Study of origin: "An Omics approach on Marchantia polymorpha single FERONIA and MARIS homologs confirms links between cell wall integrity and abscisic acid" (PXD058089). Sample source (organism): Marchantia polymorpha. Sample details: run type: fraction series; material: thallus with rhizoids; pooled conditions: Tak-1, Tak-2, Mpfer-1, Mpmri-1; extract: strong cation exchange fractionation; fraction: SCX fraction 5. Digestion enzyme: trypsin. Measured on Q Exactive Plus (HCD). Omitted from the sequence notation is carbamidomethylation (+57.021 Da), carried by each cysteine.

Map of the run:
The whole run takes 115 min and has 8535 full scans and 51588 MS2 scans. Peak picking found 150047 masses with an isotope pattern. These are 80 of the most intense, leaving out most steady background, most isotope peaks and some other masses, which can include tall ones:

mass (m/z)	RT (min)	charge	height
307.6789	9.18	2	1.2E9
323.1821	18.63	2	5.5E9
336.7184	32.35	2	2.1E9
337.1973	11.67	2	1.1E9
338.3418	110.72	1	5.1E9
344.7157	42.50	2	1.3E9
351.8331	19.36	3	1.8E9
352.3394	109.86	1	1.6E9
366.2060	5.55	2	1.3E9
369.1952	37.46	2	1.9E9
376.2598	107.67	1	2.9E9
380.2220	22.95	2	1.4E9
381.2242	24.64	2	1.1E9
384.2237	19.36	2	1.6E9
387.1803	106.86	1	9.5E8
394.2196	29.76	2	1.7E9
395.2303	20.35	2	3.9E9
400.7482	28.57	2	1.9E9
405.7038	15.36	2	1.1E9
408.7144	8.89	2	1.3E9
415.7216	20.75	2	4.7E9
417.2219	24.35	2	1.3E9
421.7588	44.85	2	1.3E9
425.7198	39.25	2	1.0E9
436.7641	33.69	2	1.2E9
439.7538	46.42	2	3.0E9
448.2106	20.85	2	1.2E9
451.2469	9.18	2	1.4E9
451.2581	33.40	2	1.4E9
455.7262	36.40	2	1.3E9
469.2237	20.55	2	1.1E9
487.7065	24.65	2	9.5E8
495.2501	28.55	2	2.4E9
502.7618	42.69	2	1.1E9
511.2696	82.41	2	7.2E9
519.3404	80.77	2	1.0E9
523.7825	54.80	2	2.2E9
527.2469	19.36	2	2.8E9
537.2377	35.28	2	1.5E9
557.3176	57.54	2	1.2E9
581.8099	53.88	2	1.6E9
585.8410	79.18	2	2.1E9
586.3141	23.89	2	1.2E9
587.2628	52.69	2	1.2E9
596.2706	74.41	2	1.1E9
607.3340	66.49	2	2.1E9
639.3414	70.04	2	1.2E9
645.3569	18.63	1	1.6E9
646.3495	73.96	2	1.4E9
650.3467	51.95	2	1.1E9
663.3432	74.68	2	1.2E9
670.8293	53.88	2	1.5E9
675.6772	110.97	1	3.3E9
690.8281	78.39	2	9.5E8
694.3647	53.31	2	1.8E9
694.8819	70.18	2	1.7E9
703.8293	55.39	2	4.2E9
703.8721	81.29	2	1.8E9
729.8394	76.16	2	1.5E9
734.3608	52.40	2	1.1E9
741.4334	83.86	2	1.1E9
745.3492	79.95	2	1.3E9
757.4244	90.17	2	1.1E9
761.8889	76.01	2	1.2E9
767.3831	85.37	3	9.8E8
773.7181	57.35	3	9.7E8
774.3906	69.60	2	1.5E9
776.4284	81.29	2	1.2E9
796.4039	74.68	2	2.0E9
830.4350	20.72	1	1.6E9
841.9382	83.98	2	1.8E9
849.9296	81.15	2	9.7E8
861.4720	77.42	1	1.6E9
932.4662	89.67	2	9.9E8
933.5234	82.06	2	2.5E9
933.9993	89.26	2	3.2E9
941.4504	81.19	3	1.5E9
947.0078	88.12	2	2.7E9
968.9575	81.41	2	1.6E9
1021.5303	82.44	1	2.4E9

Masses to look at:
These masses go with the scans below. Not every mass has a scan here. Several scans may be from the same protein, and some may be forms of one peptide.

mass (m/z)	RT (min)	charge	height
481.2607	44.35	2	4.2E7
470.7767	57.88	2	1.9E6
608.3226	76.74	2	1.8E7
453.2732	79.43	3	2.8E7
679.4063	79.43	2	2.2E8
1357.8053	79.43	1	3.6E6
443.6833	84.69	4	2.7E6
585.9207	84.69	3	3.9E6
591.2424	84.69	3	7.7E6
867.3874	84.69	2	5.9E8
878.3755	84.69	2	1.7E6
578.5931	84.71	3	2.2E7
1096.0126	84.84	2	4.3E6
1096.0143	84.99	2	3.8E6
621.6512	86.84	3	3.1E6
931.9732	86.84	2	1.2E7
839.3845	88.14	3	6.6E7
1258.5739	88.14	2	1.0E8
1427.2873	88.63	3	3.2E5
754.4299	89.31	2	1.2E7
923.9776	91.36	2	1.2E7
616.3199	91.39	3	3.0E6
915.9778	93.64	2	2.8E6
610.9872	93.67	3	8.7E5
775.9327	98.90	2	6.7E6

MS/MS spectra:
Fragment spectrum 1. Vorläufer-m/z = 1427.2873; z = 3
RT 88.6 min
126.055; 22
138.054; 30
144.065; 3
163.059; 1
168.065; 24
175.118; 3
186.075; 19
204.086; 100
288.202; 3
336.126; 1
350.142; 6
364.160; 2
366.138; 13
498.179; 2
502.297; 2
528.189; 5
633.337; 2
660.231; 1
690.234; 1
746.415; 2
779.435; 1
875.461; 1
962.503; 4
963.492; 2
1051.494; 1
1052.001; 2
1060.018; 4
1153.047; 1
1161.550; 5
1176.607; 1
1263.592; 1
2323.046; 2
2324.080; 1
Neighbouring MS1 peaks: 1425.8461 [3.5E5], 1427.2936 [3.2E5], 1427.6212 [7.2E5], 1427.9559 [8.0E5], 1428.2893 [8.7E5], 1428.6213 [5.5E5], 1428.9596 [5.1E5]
Peaks accounted for: 175.118 -> y(1) +R, 288.202 -> y(2) +L, 502.297 -> y(4) +DV, 633.337 -> y(5) +M, 746.415 -> y(6) +I, 875.461 -> y(7) +E, 962.503 -> y(8) +S, 138.054 -> ox HexNAc fragment, 144.065 -> ox HexNAc fragment, 168.065 -> ox HexNAc-2H2O, 186.075 -> ox HexNAc-H2O, 204.086 -> ox HexNAc, 366.138 -> ox HexHexNAc, 528.189 -> ox Hex2HexNAc, 1060.018 -> Y0^2, 1161.550 -> Y1^2
Peptide candidates:
1. IEQQSDNQTLSEIMDVLR plus an N-glycan near 2159 Da; its composition is open, taking the precursor as the M+2 isotope peak (highly likely)
From: Amine oxidase domain-containing protein (AXG93_1988s1270, A0A176VX22)

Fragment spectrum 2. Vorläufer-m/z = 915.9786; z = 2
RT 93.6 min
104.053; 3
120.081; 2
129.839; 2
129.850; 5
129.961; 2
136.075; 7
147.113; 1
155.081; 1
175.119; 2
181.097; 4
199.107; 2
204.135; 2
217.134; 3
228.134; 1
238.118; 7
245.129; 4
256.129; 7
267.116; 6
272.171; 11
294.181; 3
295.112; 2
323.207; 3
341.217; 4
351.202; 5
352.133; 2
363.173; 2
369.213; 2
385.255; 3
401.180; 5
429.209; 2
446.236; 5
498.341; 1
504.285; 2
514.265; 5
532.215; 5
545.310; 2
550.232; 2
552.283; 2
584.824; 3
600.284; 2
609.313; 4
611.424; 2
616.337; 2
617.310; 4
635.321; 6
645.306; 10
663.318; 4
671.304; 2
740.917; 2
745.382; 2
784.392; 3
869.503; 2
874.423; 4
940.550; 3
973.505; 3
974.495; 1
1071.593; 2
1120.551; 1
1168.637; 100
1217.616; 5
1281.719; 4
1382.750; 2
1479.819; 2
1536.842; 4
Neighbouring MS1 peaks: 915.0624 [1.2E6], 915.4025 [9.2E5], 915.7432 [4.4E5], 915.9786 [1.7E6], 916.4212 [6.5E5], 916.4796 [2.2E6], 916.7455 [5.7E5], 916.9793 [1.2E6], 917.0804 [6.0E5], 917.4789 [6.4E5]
Peaks accounted for: 175.119 -> y(1) +R, 272.171 -> y(2) +P, 385.255 -> y(3) +I, 498.341 -> y(4) +L, 611.424 -> y(5) +I, 869.503 -> y(7) +EE, 940.550 -> y(8) +A, 1071.593 -> y(9) +M, 1168.637 -> y(10) +P, 584.824 -> y(10)^2, 1281.719 -> y(11) +I, 1479.819 -> y(13) +PT, 1536.842 -> y(14) +G, 295.112 -> b(2) +MY, 352.133 -> b(3) +G, 550.232 -> b(5) +PT, 663.318 -> b(6) +I, 532.215 -> b(5)-H2O, 645.306 -> b(6)-H2O, 267.116 -> a(2), 635.321 -> a(6), 155.081 -> int(GP), 181.097 -> int(PT-H2O), 199.107 -> int(PT), 238.118 -> int(GPT-H2O), 256.129 -> int(GPT), 369.213 -> int(GPTI), 671.304 -> int(PMAEEI), 104.053 -> imm(M), 136.075 -> imm(Y)
Peptide candidates:
1. MYGPTIPMAEEILIPR (almost certain)
From: Amine oxidase domain-containing protein (AXG93_1988s1270, A0A176VX22)

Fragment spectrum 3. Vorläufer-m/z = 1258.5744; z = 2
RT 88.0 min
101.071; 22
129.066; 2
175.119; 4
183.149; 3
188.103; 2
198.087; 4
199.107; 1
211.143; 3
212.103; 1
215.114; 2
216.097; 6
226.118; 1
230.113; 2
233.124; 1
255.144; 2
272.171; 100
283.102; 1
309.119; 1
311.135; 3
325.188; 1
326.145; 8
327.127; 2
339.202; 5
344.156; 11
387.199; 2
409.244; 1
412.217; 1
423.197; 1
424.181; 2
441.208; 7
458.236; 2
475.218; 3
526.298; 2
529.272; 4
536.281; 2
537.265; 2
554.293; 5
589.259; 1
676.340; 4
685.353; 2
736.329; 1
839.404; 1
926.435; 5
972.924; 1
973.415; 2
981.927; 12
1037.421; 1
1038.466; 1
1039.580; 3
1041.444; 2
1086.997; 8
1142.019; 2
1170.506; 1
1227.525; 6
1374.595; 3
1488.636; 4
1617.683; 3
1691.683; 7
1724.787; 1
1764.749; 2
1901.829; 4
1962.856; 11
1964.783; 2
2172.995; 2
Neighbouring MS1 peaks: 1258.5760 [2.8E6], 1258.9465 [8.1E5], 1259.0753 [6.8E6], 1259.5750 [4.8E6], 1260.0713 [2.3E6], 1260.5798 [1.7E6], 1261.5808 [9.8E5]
Peaks accounted for: 175.119 -> y(1) +R, 272.171 -> y(2) +P, 387.199 -> y(3) +D, 458.236 -> y(4) +A, 529.272 -> y(5) +A, 676.340 -> y(6) +F, 839.404 -> y(7) +Y, 926.435 -> y(8) +S, 1170.506 -> y(10) +ED, 1227.525 -> y(11) +G, 1374.595 -> y(12) +F, 1488.636 -> y(13) +N, 1617.683 -> y(14) +E, 1764.749 -> y(15) +F, 1962.856 -> y(17) +PT, 981.927 -> y(17)^2, 1038.466 -> y(18)^2 +L, 2172.995 -> y(19) +P, 1086.997 -> y(19)^2, 216.097 -> b(2) +NT, 344.156 -> b(3) +Q, 441.208 -> b(4) +P, 554.293 -> b(5) +L, 255.144 -> y(2)-NH3, 972.924 -> y(17)-H2O^2, 973.415 -> y(17)-NH3^2, 1142.019 -> y(20)-H2O^2, 198.087 -> b(2)-H2O, 326.145 -> b(3)-H2O, 327.127 -> b(3)-NH3, 423.197 -> b(4)-H2O, 424.181 -> b(4)-NH3, 536.281 -> b(5)-H2O, 537.265 -> b(5)-NH3, 188.103 -> a(2), 526.298 -> a(5), 183.149 -> int(PL-CO), 199.107 -> int(PT), 211.143 -> int(PL), 212.103 -> int(TQ-H2O), 226.118 -> int(QP), 230.113 -> int(TQ), 339.202 -> int(QPL), 409.244 -> int(PLPT), 475.218 -> int(PTFE), 589.259 -> int(PTFEN), 685.353 -> int(PLPTFE), 736.329 -> int(PTFENF), 101.071 -> imm(Q)
Peptide candidates:
1. NTQPLPTFENFGEDSYFAADPR (almost certain)
From: Amine oxidase domain-containing protein (AXG93_1988s1270, A0A176VX22)

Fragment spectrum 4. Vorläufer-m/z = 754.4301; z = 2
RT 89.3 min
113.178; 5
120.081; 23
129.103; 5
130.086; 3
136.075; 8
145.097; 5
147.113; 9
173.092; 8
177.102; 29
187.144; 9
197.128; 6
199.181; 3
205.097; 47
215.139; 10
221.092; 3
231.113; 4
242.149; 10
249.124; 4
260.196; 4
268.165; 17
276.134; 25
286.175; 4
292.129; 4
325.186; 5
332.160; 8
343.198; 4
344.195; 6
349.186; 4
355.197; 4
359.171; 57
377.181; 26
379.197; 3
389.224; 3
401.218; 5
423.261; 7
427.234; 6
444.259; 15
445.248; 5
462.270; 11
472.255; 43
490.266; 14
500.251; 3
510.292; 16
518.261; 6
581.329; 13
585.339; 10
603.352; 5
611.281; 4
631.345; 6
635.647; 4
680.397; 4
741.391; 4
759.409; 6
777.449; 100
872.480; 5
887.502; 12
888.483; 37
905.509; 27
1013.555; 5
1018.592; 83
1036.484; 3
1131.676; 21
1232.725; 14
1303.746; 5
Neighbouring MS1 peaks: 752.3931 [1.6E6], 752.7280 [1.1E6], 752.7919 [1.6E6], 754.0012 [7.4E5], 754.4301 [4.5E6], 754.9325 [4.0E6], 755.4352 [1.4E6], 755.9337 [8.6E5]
Peaks accounted for: 147.113 -> y(1) +K, 260.196 -> y(2) +L, 423.261 -> y(3) +Y, 510.292 -> y(4) +S, 581.329 -> y(5) +A, 680.397 -> y(6) +V, 777.449 -> y(7) +P, 389.224 -> y(7)^2, 905.509 -> y(8) +Q, 1018.592 -> y(9) +I, 1131.676 -> y(10) +I, 1232.725 -> y(11) +T, 205.097 -> b(2) +GF, 276.134 -> b(3) +A, 377.181 -> b(4) +T, 490.266 -> b(5) +I, 603.352 -> b(6) +I, 129.103 -> y(1)-H2O, 130.086 -> y(1)-NH3, 887.502 -> y(8)-H2O, 888.483 -> y(8)-NH3, 359.171 -> b(4)-H2O, 472.255 -> b(5)-H2O, 585.339 -> b(6)-H2O, 177.102 -> a(2), 349.186 -> a(4), 462.270 -> a(5), 145.097 -> int(AT-CO), 173.092 -> int(AT), 187.144 -> int(TI-CO), 197.128 -> int(PV), 215.139 -> int(TI), 242.149 -> int(IQ), 268.165 -> int(PVA), 286.175 -> int(ATI), 325.186 -> int(QPV), 355.197 -> int(PVAS), 518.261 -> int(PVASY), 631.345 -> int(PVASYL), 120.081 -> imm(F), 136.075 -> imm(Y)
Peptide candidates:
1. GFATIIQPVASYLK (almost certain)
From: Amine oxidase domain-containing protein (AXG93_1988s1270, A0A176VX22)

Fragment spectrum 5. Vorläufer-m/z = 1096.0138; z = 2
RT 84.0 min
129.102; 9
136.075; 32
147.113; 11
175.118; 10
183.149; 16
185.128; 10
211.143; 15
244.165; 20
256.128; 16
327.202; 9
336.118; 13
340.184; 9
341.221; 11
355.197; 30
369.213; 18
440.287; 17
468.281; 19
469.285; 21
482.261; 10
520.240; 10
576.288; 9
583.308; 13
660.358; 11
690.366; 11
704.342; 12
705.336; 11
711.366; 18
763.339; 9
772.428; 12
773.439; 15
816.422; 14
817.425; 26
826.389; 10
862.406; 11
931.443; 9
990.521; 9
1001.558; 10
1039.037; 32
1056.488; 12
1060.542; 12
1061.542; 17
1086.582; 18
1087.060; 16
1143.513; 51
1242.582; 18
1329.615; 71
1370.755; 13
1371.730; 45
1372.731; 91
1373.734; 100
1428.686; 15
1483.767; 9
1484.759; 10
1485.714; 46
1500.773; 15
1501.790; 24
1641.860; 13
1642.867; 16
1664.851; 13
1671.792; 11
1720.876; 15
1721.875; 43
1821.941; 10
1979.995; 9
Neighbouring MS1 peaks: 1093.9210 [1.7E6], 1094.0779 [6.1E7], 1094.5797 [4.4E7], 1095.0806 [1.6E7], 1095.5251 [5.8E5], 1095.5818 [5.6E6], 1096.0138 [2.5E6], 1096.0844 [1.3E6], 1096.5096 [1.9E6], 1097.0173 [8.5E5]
Peaks accounted for: 147.113 -> y(1) +K, 482.261 -> y(4) +YTA, 583.308 -> y(5) +T, 711.366 -> y(7) +GA, 826.389 -> y(8) +D, 1056.488 -> y(10) +TE, 1143.513 -> y(11) +S, 1242.582 -> y(12) +V, 1329.615 -> y(13) +S, 1428.686 -> y(14) +V, 1485.714 -> y(15) +G, 1671.792 -> y(16) +W, 185.128 -> b(2) +IA, 520.240 -> b(5) +YGD, 763.339 -> b(7) +WG, 862.406 -> b(8) +V, 129.102 -> y(1)-H2O, 336.118 -> int(YGD), 136.075 -> imm(Y)
Peptide candidates:
1. IAYGDWGVSVSTEDGATYTAK (almost certain)
From: Amine oxidase domain-containing protein (AXG93_1988s1270, A0A176VX22)

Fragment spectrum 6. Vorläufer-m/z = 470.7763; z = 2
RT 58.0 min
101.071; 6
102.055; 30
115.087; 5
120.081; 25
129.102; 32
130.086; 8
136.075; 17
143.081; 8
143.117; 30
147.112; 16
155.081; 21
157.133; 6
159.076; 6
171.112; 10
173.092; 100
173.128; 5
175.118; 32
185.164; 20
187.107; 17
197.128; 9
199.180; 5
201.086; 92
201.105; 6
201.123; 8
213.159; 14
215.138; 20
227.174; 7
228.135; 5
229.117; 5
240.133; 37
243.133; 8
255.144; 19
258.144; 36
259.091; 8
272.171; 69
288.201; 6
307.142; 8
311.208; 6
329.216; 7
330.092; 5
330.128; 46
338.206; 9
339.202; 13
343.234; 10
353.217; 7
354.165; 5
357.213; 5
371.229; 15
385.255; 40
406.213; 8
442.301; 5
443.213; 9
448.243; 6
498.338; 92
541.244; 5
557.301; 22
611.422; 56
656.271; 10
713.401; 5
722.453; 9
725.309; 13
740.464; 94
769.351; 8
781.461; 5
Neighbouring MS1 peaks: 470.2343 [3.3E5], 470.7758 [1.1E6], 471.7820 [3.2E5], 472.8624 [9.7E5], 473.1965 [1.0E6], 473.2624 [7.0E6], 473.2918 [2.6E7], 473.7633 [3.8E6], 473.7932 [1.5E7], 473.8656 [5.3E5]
Compared with scan 2, the neutral mass is about 890.40 Da lighter. Shared peaks include scan 2's y(1), y(2), y(3), y(4) and y(5).
Peaks accounted for: 175.118 -> y(1) +R, 272.171 -> y(2) +P, 385.255 -> y(3) +I, 498.338 -> y(4) +L, 611.422 -> y(5) +I, 740.464 -> y(6) +E, 201.086 -> b(2) +AE, 330.128 -> b(3) +E, 443.213 -> b(4) +I, 255.144 -> y(2)-NH3, 722.453 -> y(6)-H2O, 173.092 -> a(2), 199.180 -> int(IL-CO), 215.138 -> int(EI-CO), 227.174 -> int(IL), 243.133 -> int(EI), 259.091 -> int(EE), 102.055 -> imm(E)
Peptide candidates:
1. AEEILIPR (almost certain)
From: Amine oxidase domain-containing protein (AXG93_1988s1270, A0A176VX22)

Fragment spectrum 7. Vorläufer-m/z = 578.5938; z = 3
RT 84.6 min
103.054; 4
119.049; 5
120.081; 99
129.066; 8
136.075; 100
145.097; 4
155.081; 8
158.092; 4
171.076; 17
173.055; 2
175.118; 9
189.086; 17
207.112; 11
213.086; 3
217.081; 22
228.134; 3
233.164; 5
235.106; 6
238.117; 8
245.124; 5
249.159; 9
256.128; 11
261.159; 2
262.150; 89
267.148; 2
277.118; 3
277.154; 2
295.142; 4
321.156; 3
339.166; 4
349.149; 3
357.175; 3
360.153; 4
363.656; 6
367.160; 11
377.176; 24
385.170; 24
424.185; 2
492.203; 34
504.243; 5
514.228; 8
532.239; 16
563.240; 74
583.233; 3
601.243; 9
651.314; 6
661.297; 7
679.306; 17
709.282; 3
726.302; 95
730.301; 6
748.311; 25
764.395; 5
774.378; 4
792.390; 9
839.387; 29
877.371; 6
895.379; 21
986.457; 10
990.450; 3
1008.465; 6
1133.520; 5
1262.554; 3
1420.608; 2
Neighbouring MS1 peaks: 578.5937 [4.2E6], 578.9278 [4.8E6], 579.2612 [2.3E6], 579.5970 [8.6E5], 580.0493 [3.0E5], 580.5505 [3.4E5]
Peaks accounted for: 175.118 -> y(1) +R, 262.150 -> y(2) +S, 377.176 -> y(3) +D, 492.203 -> y(4) +D, 563.240 -> y(5) +A, 726.302 -> y(6) +Y, 363.656 -> y(6)^2, 839.387 -> y(7) +L, 986.457 -> y(8) +F, 1133.520 -> y(9) +F, 1262.554 -> y(10) +E, 217.081 -> b(2) +TD, 601.243 -> b(6), 748.311 -> b(7) +F, 895.379 -> b(8) +F, 1008.465 -> b(9) +L, 158.092 -> y(1)-NH3, 245.124 -> y(2)-NH3, 360.153 -> y(3)-NH3, 709.282 -> y(6)-NH3, 583.233 -> b(6)-H2O, 730.301 -> b(7)-H2O, 877.371 -> b(8)-H2O, 990.450 -> b(9)-H2O, 189.086 -> a(2), 155.081 -> int(PG), 207.112 -> int(YA-CO), 213.086 -> int(DP), 233.164 -> int(FL-CO), 235.106 -> int(YA), 238.117 -> int(PGT-H2O), 249.159 -> int(LY-CO), 256.128 -> int(PGT), 261.159 -> int(FL), 267.148 -> int(FF-CO), 277.118 -> int(EF), 277.154 -> int(LY), 295.142 -> int(FF), 385.170 -> int(PGTE), 424.185 -> int(EFF), 532.239 -> int(PGTEF), 679.306 -> int(PGTEFF), 120.081 -> imm(F), 136.075 -> imm(Y)
Peptide candidates:
1. TDPGTEFFLYADDSR (almost certain)
From: Amine oxidase domain-containing protein (AXG93_1988s1270, A0A176VX22)

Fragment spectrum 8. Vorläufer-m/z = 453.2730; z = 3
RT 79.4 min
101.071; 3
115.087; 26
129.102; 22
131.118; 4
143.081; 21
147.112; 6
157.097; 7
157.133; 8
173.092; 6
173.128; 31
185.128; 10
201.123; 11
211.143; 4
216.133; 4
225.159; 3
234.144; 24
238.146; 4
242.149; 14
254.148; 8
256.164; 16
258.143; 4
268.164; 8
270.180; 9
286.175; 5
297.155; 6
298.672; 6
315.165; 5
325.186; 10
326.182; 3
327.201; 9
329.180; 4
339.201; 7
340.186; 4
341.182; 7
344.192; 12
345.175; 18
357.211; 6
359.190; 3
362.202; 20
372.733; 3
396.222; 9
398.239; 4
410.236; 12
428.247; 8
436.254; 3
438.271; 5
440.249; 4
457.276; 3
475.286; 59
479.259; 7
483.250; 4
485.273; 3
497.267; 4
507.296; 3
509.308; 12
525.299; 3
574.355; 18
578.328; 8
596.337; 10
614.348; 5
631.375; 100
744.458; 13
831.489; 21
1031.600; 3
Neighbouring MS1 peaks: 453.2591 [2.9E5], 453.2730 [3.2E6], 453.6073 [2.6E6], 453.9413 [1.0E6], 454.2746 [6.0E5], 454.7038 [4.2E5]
Peaks accounted for: 147.112 -> y(1) +K, 234.144 -> y(2) +S, 362.202 -> y(3) +Q, 475.286 -> y(4) +L, 238.146 -> y(4)^2, 574.355 -> y(5) +V, 631.375 -> y(6) +G, 744.458 -> y(7) +L, 372.733 -> y(7)^2, 831.489 -> y(8) +S, 1031.600 -> y(10) +TV, 143.081 -> b(2) +AA, 256.164 -> b(3) +I, 327.201 -> b(4) +A, 428.247 -> b(5) +T, 614.348 -> b(7) +VS, 129.102 -> y(1)-H2O, 216.133 -> y(2)-H2O, 344.192 -> y(3)-H2O, 345.175 -> y(3)-NH3, 173.092 -> y(3)-NH3^2, 457.276 -> y(4)-H2O, 507.296 -> y(10)-H2O^2, 410.236 -> b(5)-H2O, 509.308 -> b(6)-H2O, 596.337 -> b(7)-H2O, 115.087 -> a(2), 157.097 -> int(GV), 157.133 -> int(AI-CO), 173.128 -> int(TV-CO), 185.128 -> int(AI), 201.123 -> int(TV), 242.149 -> int(LQ), 258.143 -> int(SLG), 268.164 -> int(IAT-H2O), 270.180 -> int(LGV), 286.175 -> int(IAT), 329.180 -> int(LQS), 357.211 -> int(AIAT), 359.190 -> int(ATVS), 398.239 -> int(GVLQ), 101.071 -> imm(Q)
Peptide candidates:
1. AAIATVSLGVLQSK (almost certain)
From: Amine oxidase domain-containing protein (AXG93_1988s1270, A0A176VX22)

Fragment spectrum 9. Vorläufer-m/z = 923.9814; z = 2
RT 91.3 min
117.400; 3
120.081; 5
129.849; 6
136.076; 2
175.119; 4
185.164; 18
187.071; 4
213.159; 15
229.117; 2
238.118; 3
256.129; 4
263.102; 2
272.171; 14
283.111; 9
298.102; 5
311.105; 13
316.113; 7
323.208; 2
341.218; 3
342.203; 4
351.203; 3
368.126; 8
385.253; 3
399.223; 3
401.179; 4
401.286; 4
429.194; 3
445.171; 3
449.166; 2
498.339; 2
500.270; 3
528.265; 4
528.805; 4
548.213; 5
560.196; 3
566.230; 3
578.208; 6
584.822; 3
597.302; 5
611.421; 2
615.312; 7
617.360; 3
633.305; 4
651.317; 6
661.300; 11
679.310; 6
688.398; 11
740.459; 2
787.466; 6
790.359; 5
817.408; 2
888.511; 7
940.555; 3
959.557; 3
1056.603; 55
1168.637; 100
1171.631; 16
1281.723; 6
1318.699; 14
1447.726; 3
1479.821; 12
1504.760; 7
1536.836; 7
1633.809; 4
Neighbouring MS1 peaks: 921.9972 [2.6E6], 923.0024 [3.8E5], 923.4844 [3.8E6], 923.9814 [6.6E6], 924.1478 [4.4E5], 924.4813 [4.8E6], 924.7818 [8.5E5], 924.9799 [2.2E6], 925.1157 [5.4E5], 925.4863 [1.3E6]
Relative to scan 2, this peptide measures about 16.01 Da heavier. Shared peaks include that scan's y(3), y(4), y(5), y(10), y(10)^2, y(11), y(13) and y(14). Moved by the same mass: scan 2's b(5) to 566.230, b(6) to 679.310.
Peaks accounted for: 175.119 -> y(1) +R, 272.171 -> y(2) +P, 385.253 -> y(3) +I, 498.339 -> y(4) +L, 611.421 -> y(5) +I, 740.459 -> y(6) +E, 1168.637 -> y(10), 584.822 -> y(10)^2, 1281.723 -> y(11) +I, 1479.821 -> y(13) +PT, 1536.836 -> y(14) +G, 311.105 -> b(2) +M(+15.99)Y, 368.126 -> b(3) +G, 566.230 -> b(5) +PT, 679.310 -> b(6) +I, 401.179 -> b(4)-CH4SO, 548.213 -> b(5)-H2O, 615.312 -> b(6)-CH4SO, 661.300 -> b(6)-H2O, 283.111 -> a(2), 651.317 -> a(6), 238.118 -> int(GPT-H2O), 256.129 -> int(GPT), 136.076 -> imm(Y)
Peptide candidates:
1. M(+15.99)YGPTIPMAEEILIPR (highly likely)
From: Amine oxidase domain-containing protein (AXG93_1988s1270, A0A176VX22)
Probable co-eluting peptide: LVEGEFDPATVATDIIR, charge 2, m/z 923.48; its peaks: 213.159 -> b(2), 342.203 -> b(3), 399.223 -> b(4), 401.286 -> y(3), 528.265 -> b(5), 617.360 -> y(5), 688.398 -> y(6), 787.466 -> y(7), 790.359 -> b(7), 888.511 -> y(8), 1056.603 -> y(10), 1171.631 -> y(11), 1318.699 -> y(12), 1504.760 -> y(14), 1633.809 -> y(15)

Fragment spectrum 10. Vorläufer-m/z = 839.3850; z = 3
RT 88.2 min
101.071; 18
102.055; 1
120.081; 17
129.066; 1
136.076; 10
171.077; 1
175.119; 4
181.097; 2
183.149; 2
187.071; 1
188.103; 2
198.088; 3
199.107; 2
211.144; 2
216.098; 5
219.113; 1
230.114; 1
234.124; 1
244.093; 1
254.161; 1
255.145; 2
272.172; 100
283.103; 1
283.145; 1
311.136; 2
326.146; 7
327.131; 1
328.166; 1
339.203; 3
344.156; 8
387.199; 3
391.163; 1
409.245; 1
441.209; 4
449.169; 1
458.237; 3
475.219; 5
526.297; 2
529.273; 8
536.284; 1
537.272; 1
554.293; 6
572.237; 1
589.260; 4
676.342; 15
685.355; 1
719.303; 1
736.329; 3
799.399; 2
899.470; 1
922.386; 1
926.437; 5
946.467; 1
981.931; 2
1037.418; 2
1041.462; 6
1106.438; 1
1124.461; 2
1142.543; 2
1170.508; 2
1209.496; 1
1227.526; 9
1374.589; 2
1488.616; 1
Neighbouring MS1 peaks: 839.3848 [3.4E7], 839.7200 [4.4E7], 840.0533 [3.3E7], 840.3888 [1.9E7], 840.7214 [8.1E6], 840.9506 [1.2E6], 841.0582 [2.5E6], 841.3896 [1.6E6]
The same neutral mass as scan 3, at another charge and at about the same time. Recurring here: scan 3's y(4), y(5), y(6), y(8), y(10), y(11), y(12) and y(17)^2.
Peaks accounted for: 175.119 -> y(1) +R, 272.172 -> y(2) +P, 387.199 -> y(3) +D, 458.237 -> y(4) +A, 529.273 -> y(5) +A, 676.342 -> y(6) +F, 926.437 -> y(8) +SY, 1041.462 -> y(9) +D, 1170.508 -> y(10) +E, 1227.526 -> y(11) +G, 1374.589 -> y(12) +F, 981.931 -> y(17)^2, 216.098 -> b(2) +NT, 344.156 -> b(3) +Q, 441.209 -> b(4) +P, 554.293 -> b(5) +L, 899.470 -> b(8) +PTF, 1142.543 -> b(10) +EN, 254.161 -> y(2)-H2O, 255.145 -> y(2)-NH3, 198.088 -> b(2)-H2O, 326.146 -> b(3)-H2O, 327.131 -> b(3)-NH3, 536.284 -> b(5)-H2O, 537.272 -> b(5)-NH3, 188.103 -> a(2), 526.297 -> a(5), 181.097 -> int(PT-H2O), 183.149 -> int(PL-CO), 187.071 -> int(GE), 199.107 -> int(PT), 211.144 -> int(PL), 219.113 -> int(FA), 230.114 -> int(TQ), 244.093 -> int(EN), 339.203 -> int(QPL), 391.163 -> int(FEN), 409.245 -> int(PLPT), 449.169 -> int(FGED), 475.219 -> int(PTFE), 589.260 -> int(PTFEN), 685.355 -> int(PLPTFE), 736.329 -> int(PTFENF), 101.071 -> imm(Q), 102.055 -> imm(E), 120.081 -> imm(F), 136.076 -> imm(Y)
Peptide candidates:
1. NTQPLPTFENFGEDSYFAADPR (almost certain)
From: Amine oxidase domain-containing protein (AXG93_1988s1270, A0A176VX22)

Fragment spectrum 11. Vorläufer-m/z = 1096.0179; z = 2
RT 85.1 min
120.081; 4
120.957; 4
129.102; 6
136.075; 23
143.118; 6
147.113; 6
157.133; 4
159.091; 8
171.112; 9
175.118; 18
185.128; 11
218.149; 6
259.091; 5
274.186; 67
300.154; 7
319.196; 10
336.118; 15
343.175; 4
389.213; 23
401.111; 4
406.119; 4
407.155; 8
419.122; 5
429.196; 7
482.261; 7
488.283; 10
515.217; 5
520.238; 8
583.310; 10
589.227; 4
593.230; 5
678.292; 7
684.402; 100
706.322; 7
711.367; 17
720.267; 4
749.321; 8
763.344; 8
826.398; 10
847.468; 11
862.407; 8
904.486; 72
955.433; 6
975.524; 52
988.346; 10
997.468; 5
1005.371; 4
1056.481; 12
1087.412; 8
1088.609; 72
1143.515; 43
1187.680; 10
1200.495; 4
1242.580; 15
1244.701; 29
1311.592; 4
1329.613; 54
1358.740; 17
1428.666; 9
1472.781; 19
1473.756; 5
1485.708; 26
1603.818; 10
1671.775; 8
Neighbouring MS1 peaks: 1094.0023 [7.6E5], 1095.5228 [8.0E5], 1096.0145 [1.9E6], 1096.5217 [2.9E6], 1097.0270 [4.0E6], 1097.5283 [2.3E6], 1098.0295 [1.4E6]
Same precursor as scan 5. The peaks in common include scan 5's y(8), y(10), y(11), y(12), y(13), y(14), y(15) and y(16).
Peaks accounted for: 147.113 -> y(1) +K, 218.149 -> y(2) +A, 319.196 -> y(3) +T, 482.261 -> y(4) +Y, 583.310 -> y(5) +T, 711.367 -> y(7) +GA, 826.398 -> y(8) +D, 955.433 -> y(9) +E, 1056.481 -> y(10) +T, 1143.515 -> y(11) +S, 1242.580 -> y(12) +V, 1329.613 -> y(13) +S, 1428.666 -> y(14) +V, 1485.708 -> y(15) +G, 1671.775 -> y(16) +W, 185.128 -> b(2) +IA, 520.238 -> b(5) +YGD, 706.322 -> b(6) +W, 763.344 -> b(7) +G, 862.407 -> b(8) +V, 129.102 -> y(1)-H2O, 1311.592 -> y(13)-H2O, 157.133 -> a(2), 336.118 -> int(YGD), 343.175 -> int(WGV), 407.155 -> int(AYGD), 136.075 -> imm(Y), 159.091 -> imm(W)
Peptide candidates:
1. IAYGDWGVSVSTEDGATYTAK (almost certain)
From: Amine oxidase domain-containing protein (AXG93_1988s1270, A0A176VX22)

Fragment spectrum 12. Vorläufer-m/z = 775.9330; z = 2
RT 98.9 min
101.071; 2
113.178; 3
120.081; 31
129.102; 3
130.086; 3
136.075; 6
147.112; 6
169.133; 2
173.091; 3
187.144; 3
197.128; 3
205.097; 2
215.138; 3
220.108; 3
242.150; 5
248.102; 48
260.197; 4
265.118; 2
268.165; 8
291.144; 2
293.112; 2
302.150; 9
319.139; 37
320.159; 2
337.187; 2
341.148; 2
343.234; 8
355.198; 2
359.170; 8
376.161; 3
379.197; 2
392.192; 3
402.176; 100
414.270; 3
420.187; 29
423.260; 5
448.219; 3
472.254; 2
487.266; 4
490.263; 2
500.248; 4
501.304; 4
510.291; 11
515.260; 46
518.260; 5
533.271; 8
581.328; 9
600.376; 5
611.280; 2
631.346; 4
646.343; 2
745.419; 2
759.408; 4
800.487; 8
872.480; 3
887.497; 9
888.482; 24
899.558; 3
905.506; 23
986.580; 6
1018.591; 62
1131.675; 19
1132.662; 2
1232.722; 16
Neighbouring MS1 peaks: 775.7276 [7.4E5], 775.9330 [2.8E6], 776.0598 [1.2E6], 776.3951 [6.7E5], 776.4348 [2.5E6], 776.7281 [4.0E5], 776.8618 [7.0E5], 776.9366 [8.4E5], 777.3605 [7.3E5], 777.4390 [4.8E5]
Compared with scan 4, this peptide measures about 43.01 Da heavier. Recurring here: scan 4's y(2), y(3), y(4), y(5), y(8), y(9), y(10) and y(11). Moved by the same mass: that scan's b(2) to 248.102, b(3) to 319.139, b(4) to 420.187, b(5) to 533.271.
Peaks accounted for: 147.112 -> y(1) +K, 260.197 -> y(2) +L, 423.260 -> y(3) +Y, 510.291 -> y(4) +S, 581.328 -> y(5) +A, 905.506 -> y(8) +QPV, 1018.591 -> y(9) +I, 1131.675 -> y(10) +I, 1232.722 -> y(11) +T, 248.102 -> b(2) +(+43.01)-GF, 319.139 -> b(3) +A, 420.187 -> b(4) +T, 533.271 -> b(5) +I, 129.102 -> y(1)-H2O, 130.086 -> y(1)-NH3, 887.497 -> y(8)-H2O, 888.482 -> y(8)-NH3, 402.176 -> b(4)-H2O, 515.260 -> b(5)-H2O, 220.108 -> a(2), 291.144 -> a(3), 392.192 -> a(4), 169.133 -> int(PV-CO), 173.091 -> int(AT), 187.144 -> int(TI-CO), 197.128 -> int(PV), 215.138 -> int(TI), 242.150 -> int(IQ), 268.165 -> int(PVA), 302.150 -> int(FAT-H2O), 320.159 -> int(FAT), 355.198 -> int(PVAS), 518.260 -> int(PVASY), 631.346 -> int(PVASYL), 101.071 -> imm(Q), 120.081 -> imm(F), 136.075 -> imm(Y)
Peptide candidates:
1. (+43.01)-GFATIIQPVASYLK (highly likely)
From: Amine oxidase domain-containing protein (AXG93_1988s1270, A0A176VX22)

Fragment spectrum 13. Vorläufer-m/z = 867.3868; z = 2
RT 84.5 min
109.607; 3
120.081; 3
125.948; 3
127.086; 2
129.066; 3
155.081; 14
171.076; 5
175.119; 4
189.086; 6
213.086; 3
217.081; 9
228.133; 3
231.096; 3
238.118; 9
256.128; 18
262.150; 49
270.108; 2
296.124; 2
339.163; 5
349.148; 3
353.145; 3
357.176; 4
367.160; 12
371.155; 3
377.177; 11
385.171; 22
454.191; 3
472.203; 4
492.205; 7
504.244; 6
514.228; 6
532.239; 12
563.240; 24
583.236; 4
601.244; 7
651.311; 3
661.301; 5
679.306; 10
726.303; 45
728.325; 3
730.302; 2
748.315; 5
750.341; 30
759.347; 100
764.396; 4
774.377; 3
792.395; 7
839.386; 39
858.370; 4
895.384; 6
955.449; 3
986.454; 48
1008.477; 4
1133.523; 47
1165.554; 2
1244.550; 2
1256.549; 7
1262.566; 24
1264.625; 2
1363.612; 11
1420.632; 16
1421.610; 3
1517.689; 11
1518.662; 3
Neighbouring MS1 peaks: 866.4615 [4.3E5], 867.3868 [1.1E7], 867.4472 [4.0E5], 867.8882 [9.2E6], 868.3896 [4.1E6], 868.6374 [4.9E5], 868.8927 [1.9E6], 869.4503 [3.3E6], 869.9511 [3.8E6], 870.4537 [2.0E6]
The same neutral mass as scan 7, at another charge and at about the same time. Shared peaks include scan 7's y(3), y(4), y(5), y(6), y(7), y(8), y(9) and y(10).
Peaks accounted for: 175.119 -> y(1) +R, 262.150 -> y(2) +S, 377.177 -> y(3) +D, 492.205 -> y(4) +D, 563.240 -> y(5) +A, 726.303 -> y(6) +Y, 839.386 -> y(7) +L, 986.454 -> y(8) +F, 1133.523 -> y(9) +F, 1262.566 -> y(10) +E, 1363.612 -> y(11) +T, 1420.632 -> y(12) +G, 1517.689 -> y(13) +P, 759.347 -> y(13)^2, 217.081 -> b(2) +TD, 371.155 -> b(4) +PG, 472.203 -> b(5) +T, 601.244 -> b(6) +E, 748.315 -> b(7) +F, 895.384 -> b(8) +F, 1244.550 -> y(10)-H2O, 750.341 -> y(13)-H2O^2, 296.124 -> b(3)-H2O, 353.145 -> b(4)-H2O, 454.191 -> b(5)-H2O, 583.236 -> b(6)-H2O, 730.302 -> b(7)-H2O, 189.086 -> a(2), 127.086 -> int(PG-CO), 155.081 -> int(PG), 213.086 -> int(DP), 231.096 -> int(TE), 238.118 -> int(PGT-H2O), 256.128 -> int(PGT), 270.108 -> int(DPG), 385.171 -> int(PGTE), 532.239 -> int(PGTEF), 679.306 -> int(PGTEFF), 120.081 -> imm(F)
Peptide candidates:
1. TDPGTEFFLYADDSR (almost certain)
From: Amine oxidase domain-containing protein (AXG93_1988s1270, A0A176VX22)

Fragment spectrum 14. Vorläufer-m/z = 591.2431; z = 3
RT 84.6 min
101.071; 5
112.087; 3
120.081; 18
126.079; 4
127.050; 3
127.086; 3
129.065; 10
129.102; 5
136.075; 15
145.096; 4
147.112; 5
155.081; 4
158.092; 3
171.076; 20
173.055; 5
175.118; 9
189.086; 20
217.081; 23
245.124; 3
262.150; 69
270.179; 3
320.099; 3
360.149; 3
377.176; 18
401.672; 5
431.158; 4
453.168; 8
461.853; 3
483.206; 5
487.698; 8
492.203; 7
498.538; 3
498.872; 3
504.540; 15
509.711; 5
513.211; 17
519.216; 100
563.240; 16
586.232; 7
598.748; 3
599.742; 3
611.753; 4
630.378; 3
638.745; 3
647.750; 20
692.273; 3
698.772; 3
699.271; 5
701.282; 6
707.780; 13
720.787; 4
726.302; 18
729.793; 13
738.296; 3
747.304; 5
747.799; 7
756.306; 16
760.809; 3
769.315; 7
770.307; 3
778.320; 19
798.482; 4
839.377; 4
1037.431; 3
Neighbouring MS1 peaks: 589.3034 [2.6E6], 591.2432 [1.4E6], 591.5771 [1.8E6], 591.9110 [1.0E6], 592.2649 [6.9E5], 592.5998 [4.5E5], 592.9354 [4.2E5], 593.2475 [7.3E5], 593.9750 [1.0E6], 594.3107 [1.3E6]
Relative to scan 7, this peptide measures about 37.95 Da heavier. Shared peaks include that scan's b(2), y(1), y(2), y(3), y(4), y(5) and y(6).
Peaks accounted for: 175.118 -> y(1) +R, 262.150 -> y(2) +S, 377.176 -> y(3) +D, 492.203 -> y(4) +D, 563.240 -> y(5) +A, 726.302 -> y(6) +Y, 701.282 -> y(11)^2, 729.793 -> y(12)^2 +G, 778.320 -> y(13)^2 +P, 519.216 -> y(13)^3, 217.081 -> b(2) +TD, 158.092 -> y(1)-NH3, 245.124 -> y(2)-NH3, 360.149 -> y(3)-NH3, 692.273 -> y(11)-H2O^2, 720.787 -> y(12)-H2O^2, 769.315 -> y(13)-H2O^2, 189.086 -> a(2), 127.086 -> int(PG-CO), 155.081 -> int(PG), 112.087 -> imm(R-NH3), 120.081 -> imm(F), 136.075 -> imm(Y)
Peptide candidates:
1. TDPGTEFFLYADDSR with a calcium ion in place of two protons (+37.947 Da); the site is not settled (highly likely)
From: Amine oxidase domain-containing protein (AXG93_1988s1270, A0A176VX22)

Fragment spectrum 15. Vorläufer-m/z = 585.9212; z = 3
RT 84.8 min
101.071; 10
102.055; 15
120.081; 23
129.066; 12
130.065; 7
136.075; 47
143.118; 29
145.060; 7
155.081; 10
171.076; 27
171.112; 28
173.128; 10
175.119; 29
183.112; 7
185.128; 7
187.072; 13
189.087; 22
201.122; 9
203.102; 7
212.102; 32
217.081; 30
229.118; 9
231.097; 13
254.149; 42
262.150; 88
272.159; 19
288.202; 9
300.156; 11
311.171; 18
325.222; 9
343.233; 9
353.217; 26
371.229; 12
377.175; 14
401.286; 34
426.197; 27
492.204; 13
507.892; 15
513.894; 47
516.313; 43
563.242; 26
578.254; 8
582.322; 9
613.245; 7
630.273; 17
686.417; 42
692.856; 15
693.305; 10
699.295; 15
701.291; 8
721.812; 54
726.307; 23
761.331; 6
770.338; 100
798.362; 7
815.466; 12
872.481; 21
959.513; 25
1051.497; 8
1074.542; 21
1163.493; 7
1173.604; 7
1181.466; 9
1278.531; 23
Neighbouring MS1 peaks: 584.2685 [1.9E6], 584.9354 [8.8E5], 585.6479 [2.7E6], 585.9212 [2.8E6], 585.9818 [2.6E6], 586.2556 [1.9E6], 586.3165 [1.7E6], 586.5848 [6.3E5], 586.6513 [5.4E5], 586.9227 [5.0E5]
Compared with scan 7, the neutral mass is about 21.98 Da heavier. Recurring here: that scan's b(2), y(1), y(2), y(3), y(4), y(5) and y(6).
Peaks accounted for: 175.119 -> y(1) +R, 262.150 -> y(2) +S, 377.175 -> y(3) +D, 492.204 -> y(4) +D, 563.242 -> y(5) +A, 726.307 -> y(6) +Y, 693.305 -> y(11)^2, 721.812 -> y(12)^2 +G, 770.338 -> y(13)^2 +P, 513.894 -> y(13)^3, 217.081 -> b(2) +TD, 761.331 -> y(13)-H2O^2, 189.087 -> a(2), 701.291 -> int(PGTE(+21.98)FF), 120.081 -> imm(F), 136.075 -> imm(Y)
Peptide candidates:
1. TDPGTEFFLYADDSR with a sodium ion in place of a proton (+21.982 Da) (unlocalised) (highly likely)
From: Amine oxidase domain-containing protein (AXG93_1988s1270, A0A176VX22)

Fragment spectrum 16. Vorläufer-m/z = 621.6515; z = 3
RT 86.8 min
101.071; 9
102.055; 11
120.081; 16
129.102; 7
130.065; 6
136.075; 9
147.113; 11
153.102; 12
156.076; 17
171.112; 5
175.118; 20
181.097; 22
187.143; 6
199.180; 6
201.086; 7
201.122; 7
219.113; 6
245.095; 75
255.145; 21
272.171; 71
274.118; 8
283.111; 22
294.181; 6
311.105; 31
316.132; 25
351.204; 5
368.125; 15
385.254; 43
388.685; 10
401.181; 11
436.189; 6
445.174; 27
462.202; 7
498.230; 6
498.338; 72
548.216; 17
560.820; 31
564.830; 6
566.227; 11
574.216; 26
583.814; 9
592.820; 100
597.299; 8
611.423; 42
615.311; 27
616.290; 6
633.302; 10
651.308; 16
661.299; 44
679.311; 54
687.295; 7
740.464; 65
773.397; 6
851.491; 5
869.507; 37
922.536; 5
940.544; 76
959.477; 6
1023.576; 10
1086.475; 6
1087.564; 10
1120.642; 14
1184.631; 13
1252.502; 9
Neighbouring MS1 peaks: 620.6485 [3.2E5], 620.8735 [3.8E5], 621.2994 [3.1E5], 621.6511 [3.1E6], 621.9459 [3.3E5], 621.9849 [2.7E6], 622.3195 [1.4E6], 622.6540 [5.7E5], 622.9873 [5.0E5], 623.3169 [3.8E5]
Compared with scan 9, the neutral mass is about 15.98 Da heavier. The peaks in common include that scan's b(5), b(6), y(1), y(2), y(3), y(4), y(5) and y(6). Moved by the same mass, divided by the ion's charge: scan 9's y(10) to 1184.631, y(10)^2 to 592.820.
Peaks accounted for: 175.118 -> y(1) +R, 272.171 -> y(2) +P, 385.254 -> y(3) +I, 498.338 -> y(4) +L, 611.423 -> y(5) +I, 740.464 -> y(6) +E, 869.507 -> y(7) +E, 940.544 -> y(8) +A, 1184.631 -> y(10) +PM(+15.99), 592.820 -> y(10)^2, 311.105 -> b(2) +M(+15.99)Y, 368.125 -> b(3) +G, 566.227 -> b(5) +PT, 679.311 -> b(6) +I, 255.145 -> y(2)-NH3, 851.491 -> y(7)-H2O, 922.536 -> y(8)-H2O, 1023.576 -> y(9)-CH4SO, 560.820 -> y(10)-CH4SO^2, 583.814 -> y(10)-H2O^2, 401.181 -> b(4)-CH4SO, 548.216 -> b(5)-H2O, 615.311 -> b(6)-CH4SO, 661.299 -> b(6)-H2O, 283.111 -> a(2), 201.086 -> int(AE), 245.095 -> int(PM(+15.99)), 316.132 -> int(PM(+15.99)A), 445.174 -> int(PM(+15.99)AE), 574.216 -> int(PM(+15.99)AEE), 687.295 -> int(PM(+15.99)AEEI), 102.055 -> imm(E), 136.075 -> imm(Y)
Peptide candidates:
1. M(+15.99)YGPTIPM(+15.99)AEEILIPR (almost certain)
From: Amine oxidase domain-containing protein (AXG93_1988s1270, A0A176VX22)

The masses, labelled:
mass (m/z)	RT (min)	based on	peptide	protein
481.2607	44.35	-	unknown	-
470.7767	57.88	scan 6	AEEILIPR	Amine oxidase domain-containing protein (A0A176VX22)
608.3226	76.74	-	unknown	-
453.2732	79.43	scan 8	AAIATVSLGVLQSK	Amine oxidase domain-containing protein (A0A176VX22)
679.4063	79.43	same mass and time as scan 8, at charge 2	AAIATVSLGVLQSK	Amine oxidase domain-containing protein (A0A176VX22)
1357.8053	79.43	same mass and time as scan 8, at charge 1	AAIATVSLGVLQSK	Amine oxidase domain-containing protein (A0A176VX22)
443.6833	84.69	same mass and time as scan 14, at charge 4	TDPGTEFFLYADDSR plus a calcium ion in place of two protons (+37.947 Da), site not determined	Amine oxidase domain-containing protein (A0A176VX22)
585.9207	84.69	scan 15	TDPGTEFFLYADDSR and a sodium ion in place of a proton (+21.982 Da), position not fixed by the fragments	Amine oxidase domain-containing protein (A0A176VX22)
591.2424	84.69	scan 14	TDPGTEFFLYADDSR + a calcium ion in place of two protons (+37.947 Da) (site open)	Amine oxidase domain-containing protein (A0A176VX22)
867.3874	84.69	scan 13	TDPGTEFFLYADDSR	Amine oxidase domain-containing protein (A0A176VX22)
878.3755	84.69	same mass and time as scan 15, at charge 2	TDPGTEFFLYADDSR plus a sodium ion in place of a proton (+21.982 Da), site not determined	Amine oxidase domain-containing protein (A0A176VX22)
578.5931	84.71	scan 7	TDPGTEFFLYADDSR	Amine oxidase domain-containing protein (A0A176VX22)
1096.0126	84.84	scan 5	IAYGDWGVSVSTEDGATYTAK	Amine oxidase domain-containing protein (A0A176VX22)
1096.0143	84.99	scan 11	IAYGDWGVSVSTEDGATYTAK	Amine oxidase domain-containing protein (A0A176VX22)
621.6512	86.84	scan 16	M(+15.99)YGPTIPM(+15.99)AEEILIPR	Amine oxidase domain-containing protein (A0A176VX22)
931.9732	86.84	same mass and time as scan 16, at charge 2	M(+15.99)YGPTIPM(+15.99)AEEILIPR	Amine oxidase domain-containing protein (A0A176VX22)
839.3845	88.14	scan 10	NTQPLPTFENFGEDSYFAADPR	Amine oxidase domain-containing protein (A0A176VX22)
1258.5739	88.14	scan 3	NTQPLPTFENFGEDSYFAADPR	Amine oxidase domain-containing protein (A0A176VX22)
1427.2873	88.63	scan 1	IEQQSDNQTLSEIMDVLR with an N-glycan of about 2159 Da, composition not settled, taking the precursor as the M+2 isotope peak	Amine oxidase domain-containing protein (A0A176VX22)
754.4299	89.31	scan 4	GFATIIQPVASYLK	Amine oxidase domain-containing protein (A0A176VX22)
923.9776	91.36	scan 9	M(+15.99)YGPTIPMAEEILIPR	Amine oxidase domain-containing protein (A0A176VX22)
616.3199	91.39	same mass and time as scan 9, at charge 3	M(+15.99)YGPTIPMAEEILIPR	Amine oxidase domain-containing protein (A0A176VX22)
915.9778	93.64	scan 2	MYGPTIPMAEEILIPR	Amine oxidase domain-containing protein (A0A176VX22)
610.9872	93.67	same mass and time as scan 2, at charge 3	MYGPTIPMAEEILIPR	Amine oxidase domain-containing protein (A0A176VX22)
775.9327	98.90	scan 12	(+43.01)-GFATIIQPVASYLK	Amine oxidase domain-containing protein (A0A176VX22)

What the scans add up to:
- Scans 1, 2, 3, 4, 5, 6, 7, 8, 9, 10, 11, 12, 13, 14, 15 and 16: 8 peptides of Amine oxidase domain-containing protein (AXG93_1988s1270, A0A176VX22). These scans cover residues 196-231, 251-285, 323-337, 368-385 and 387-402 of its 526 residues.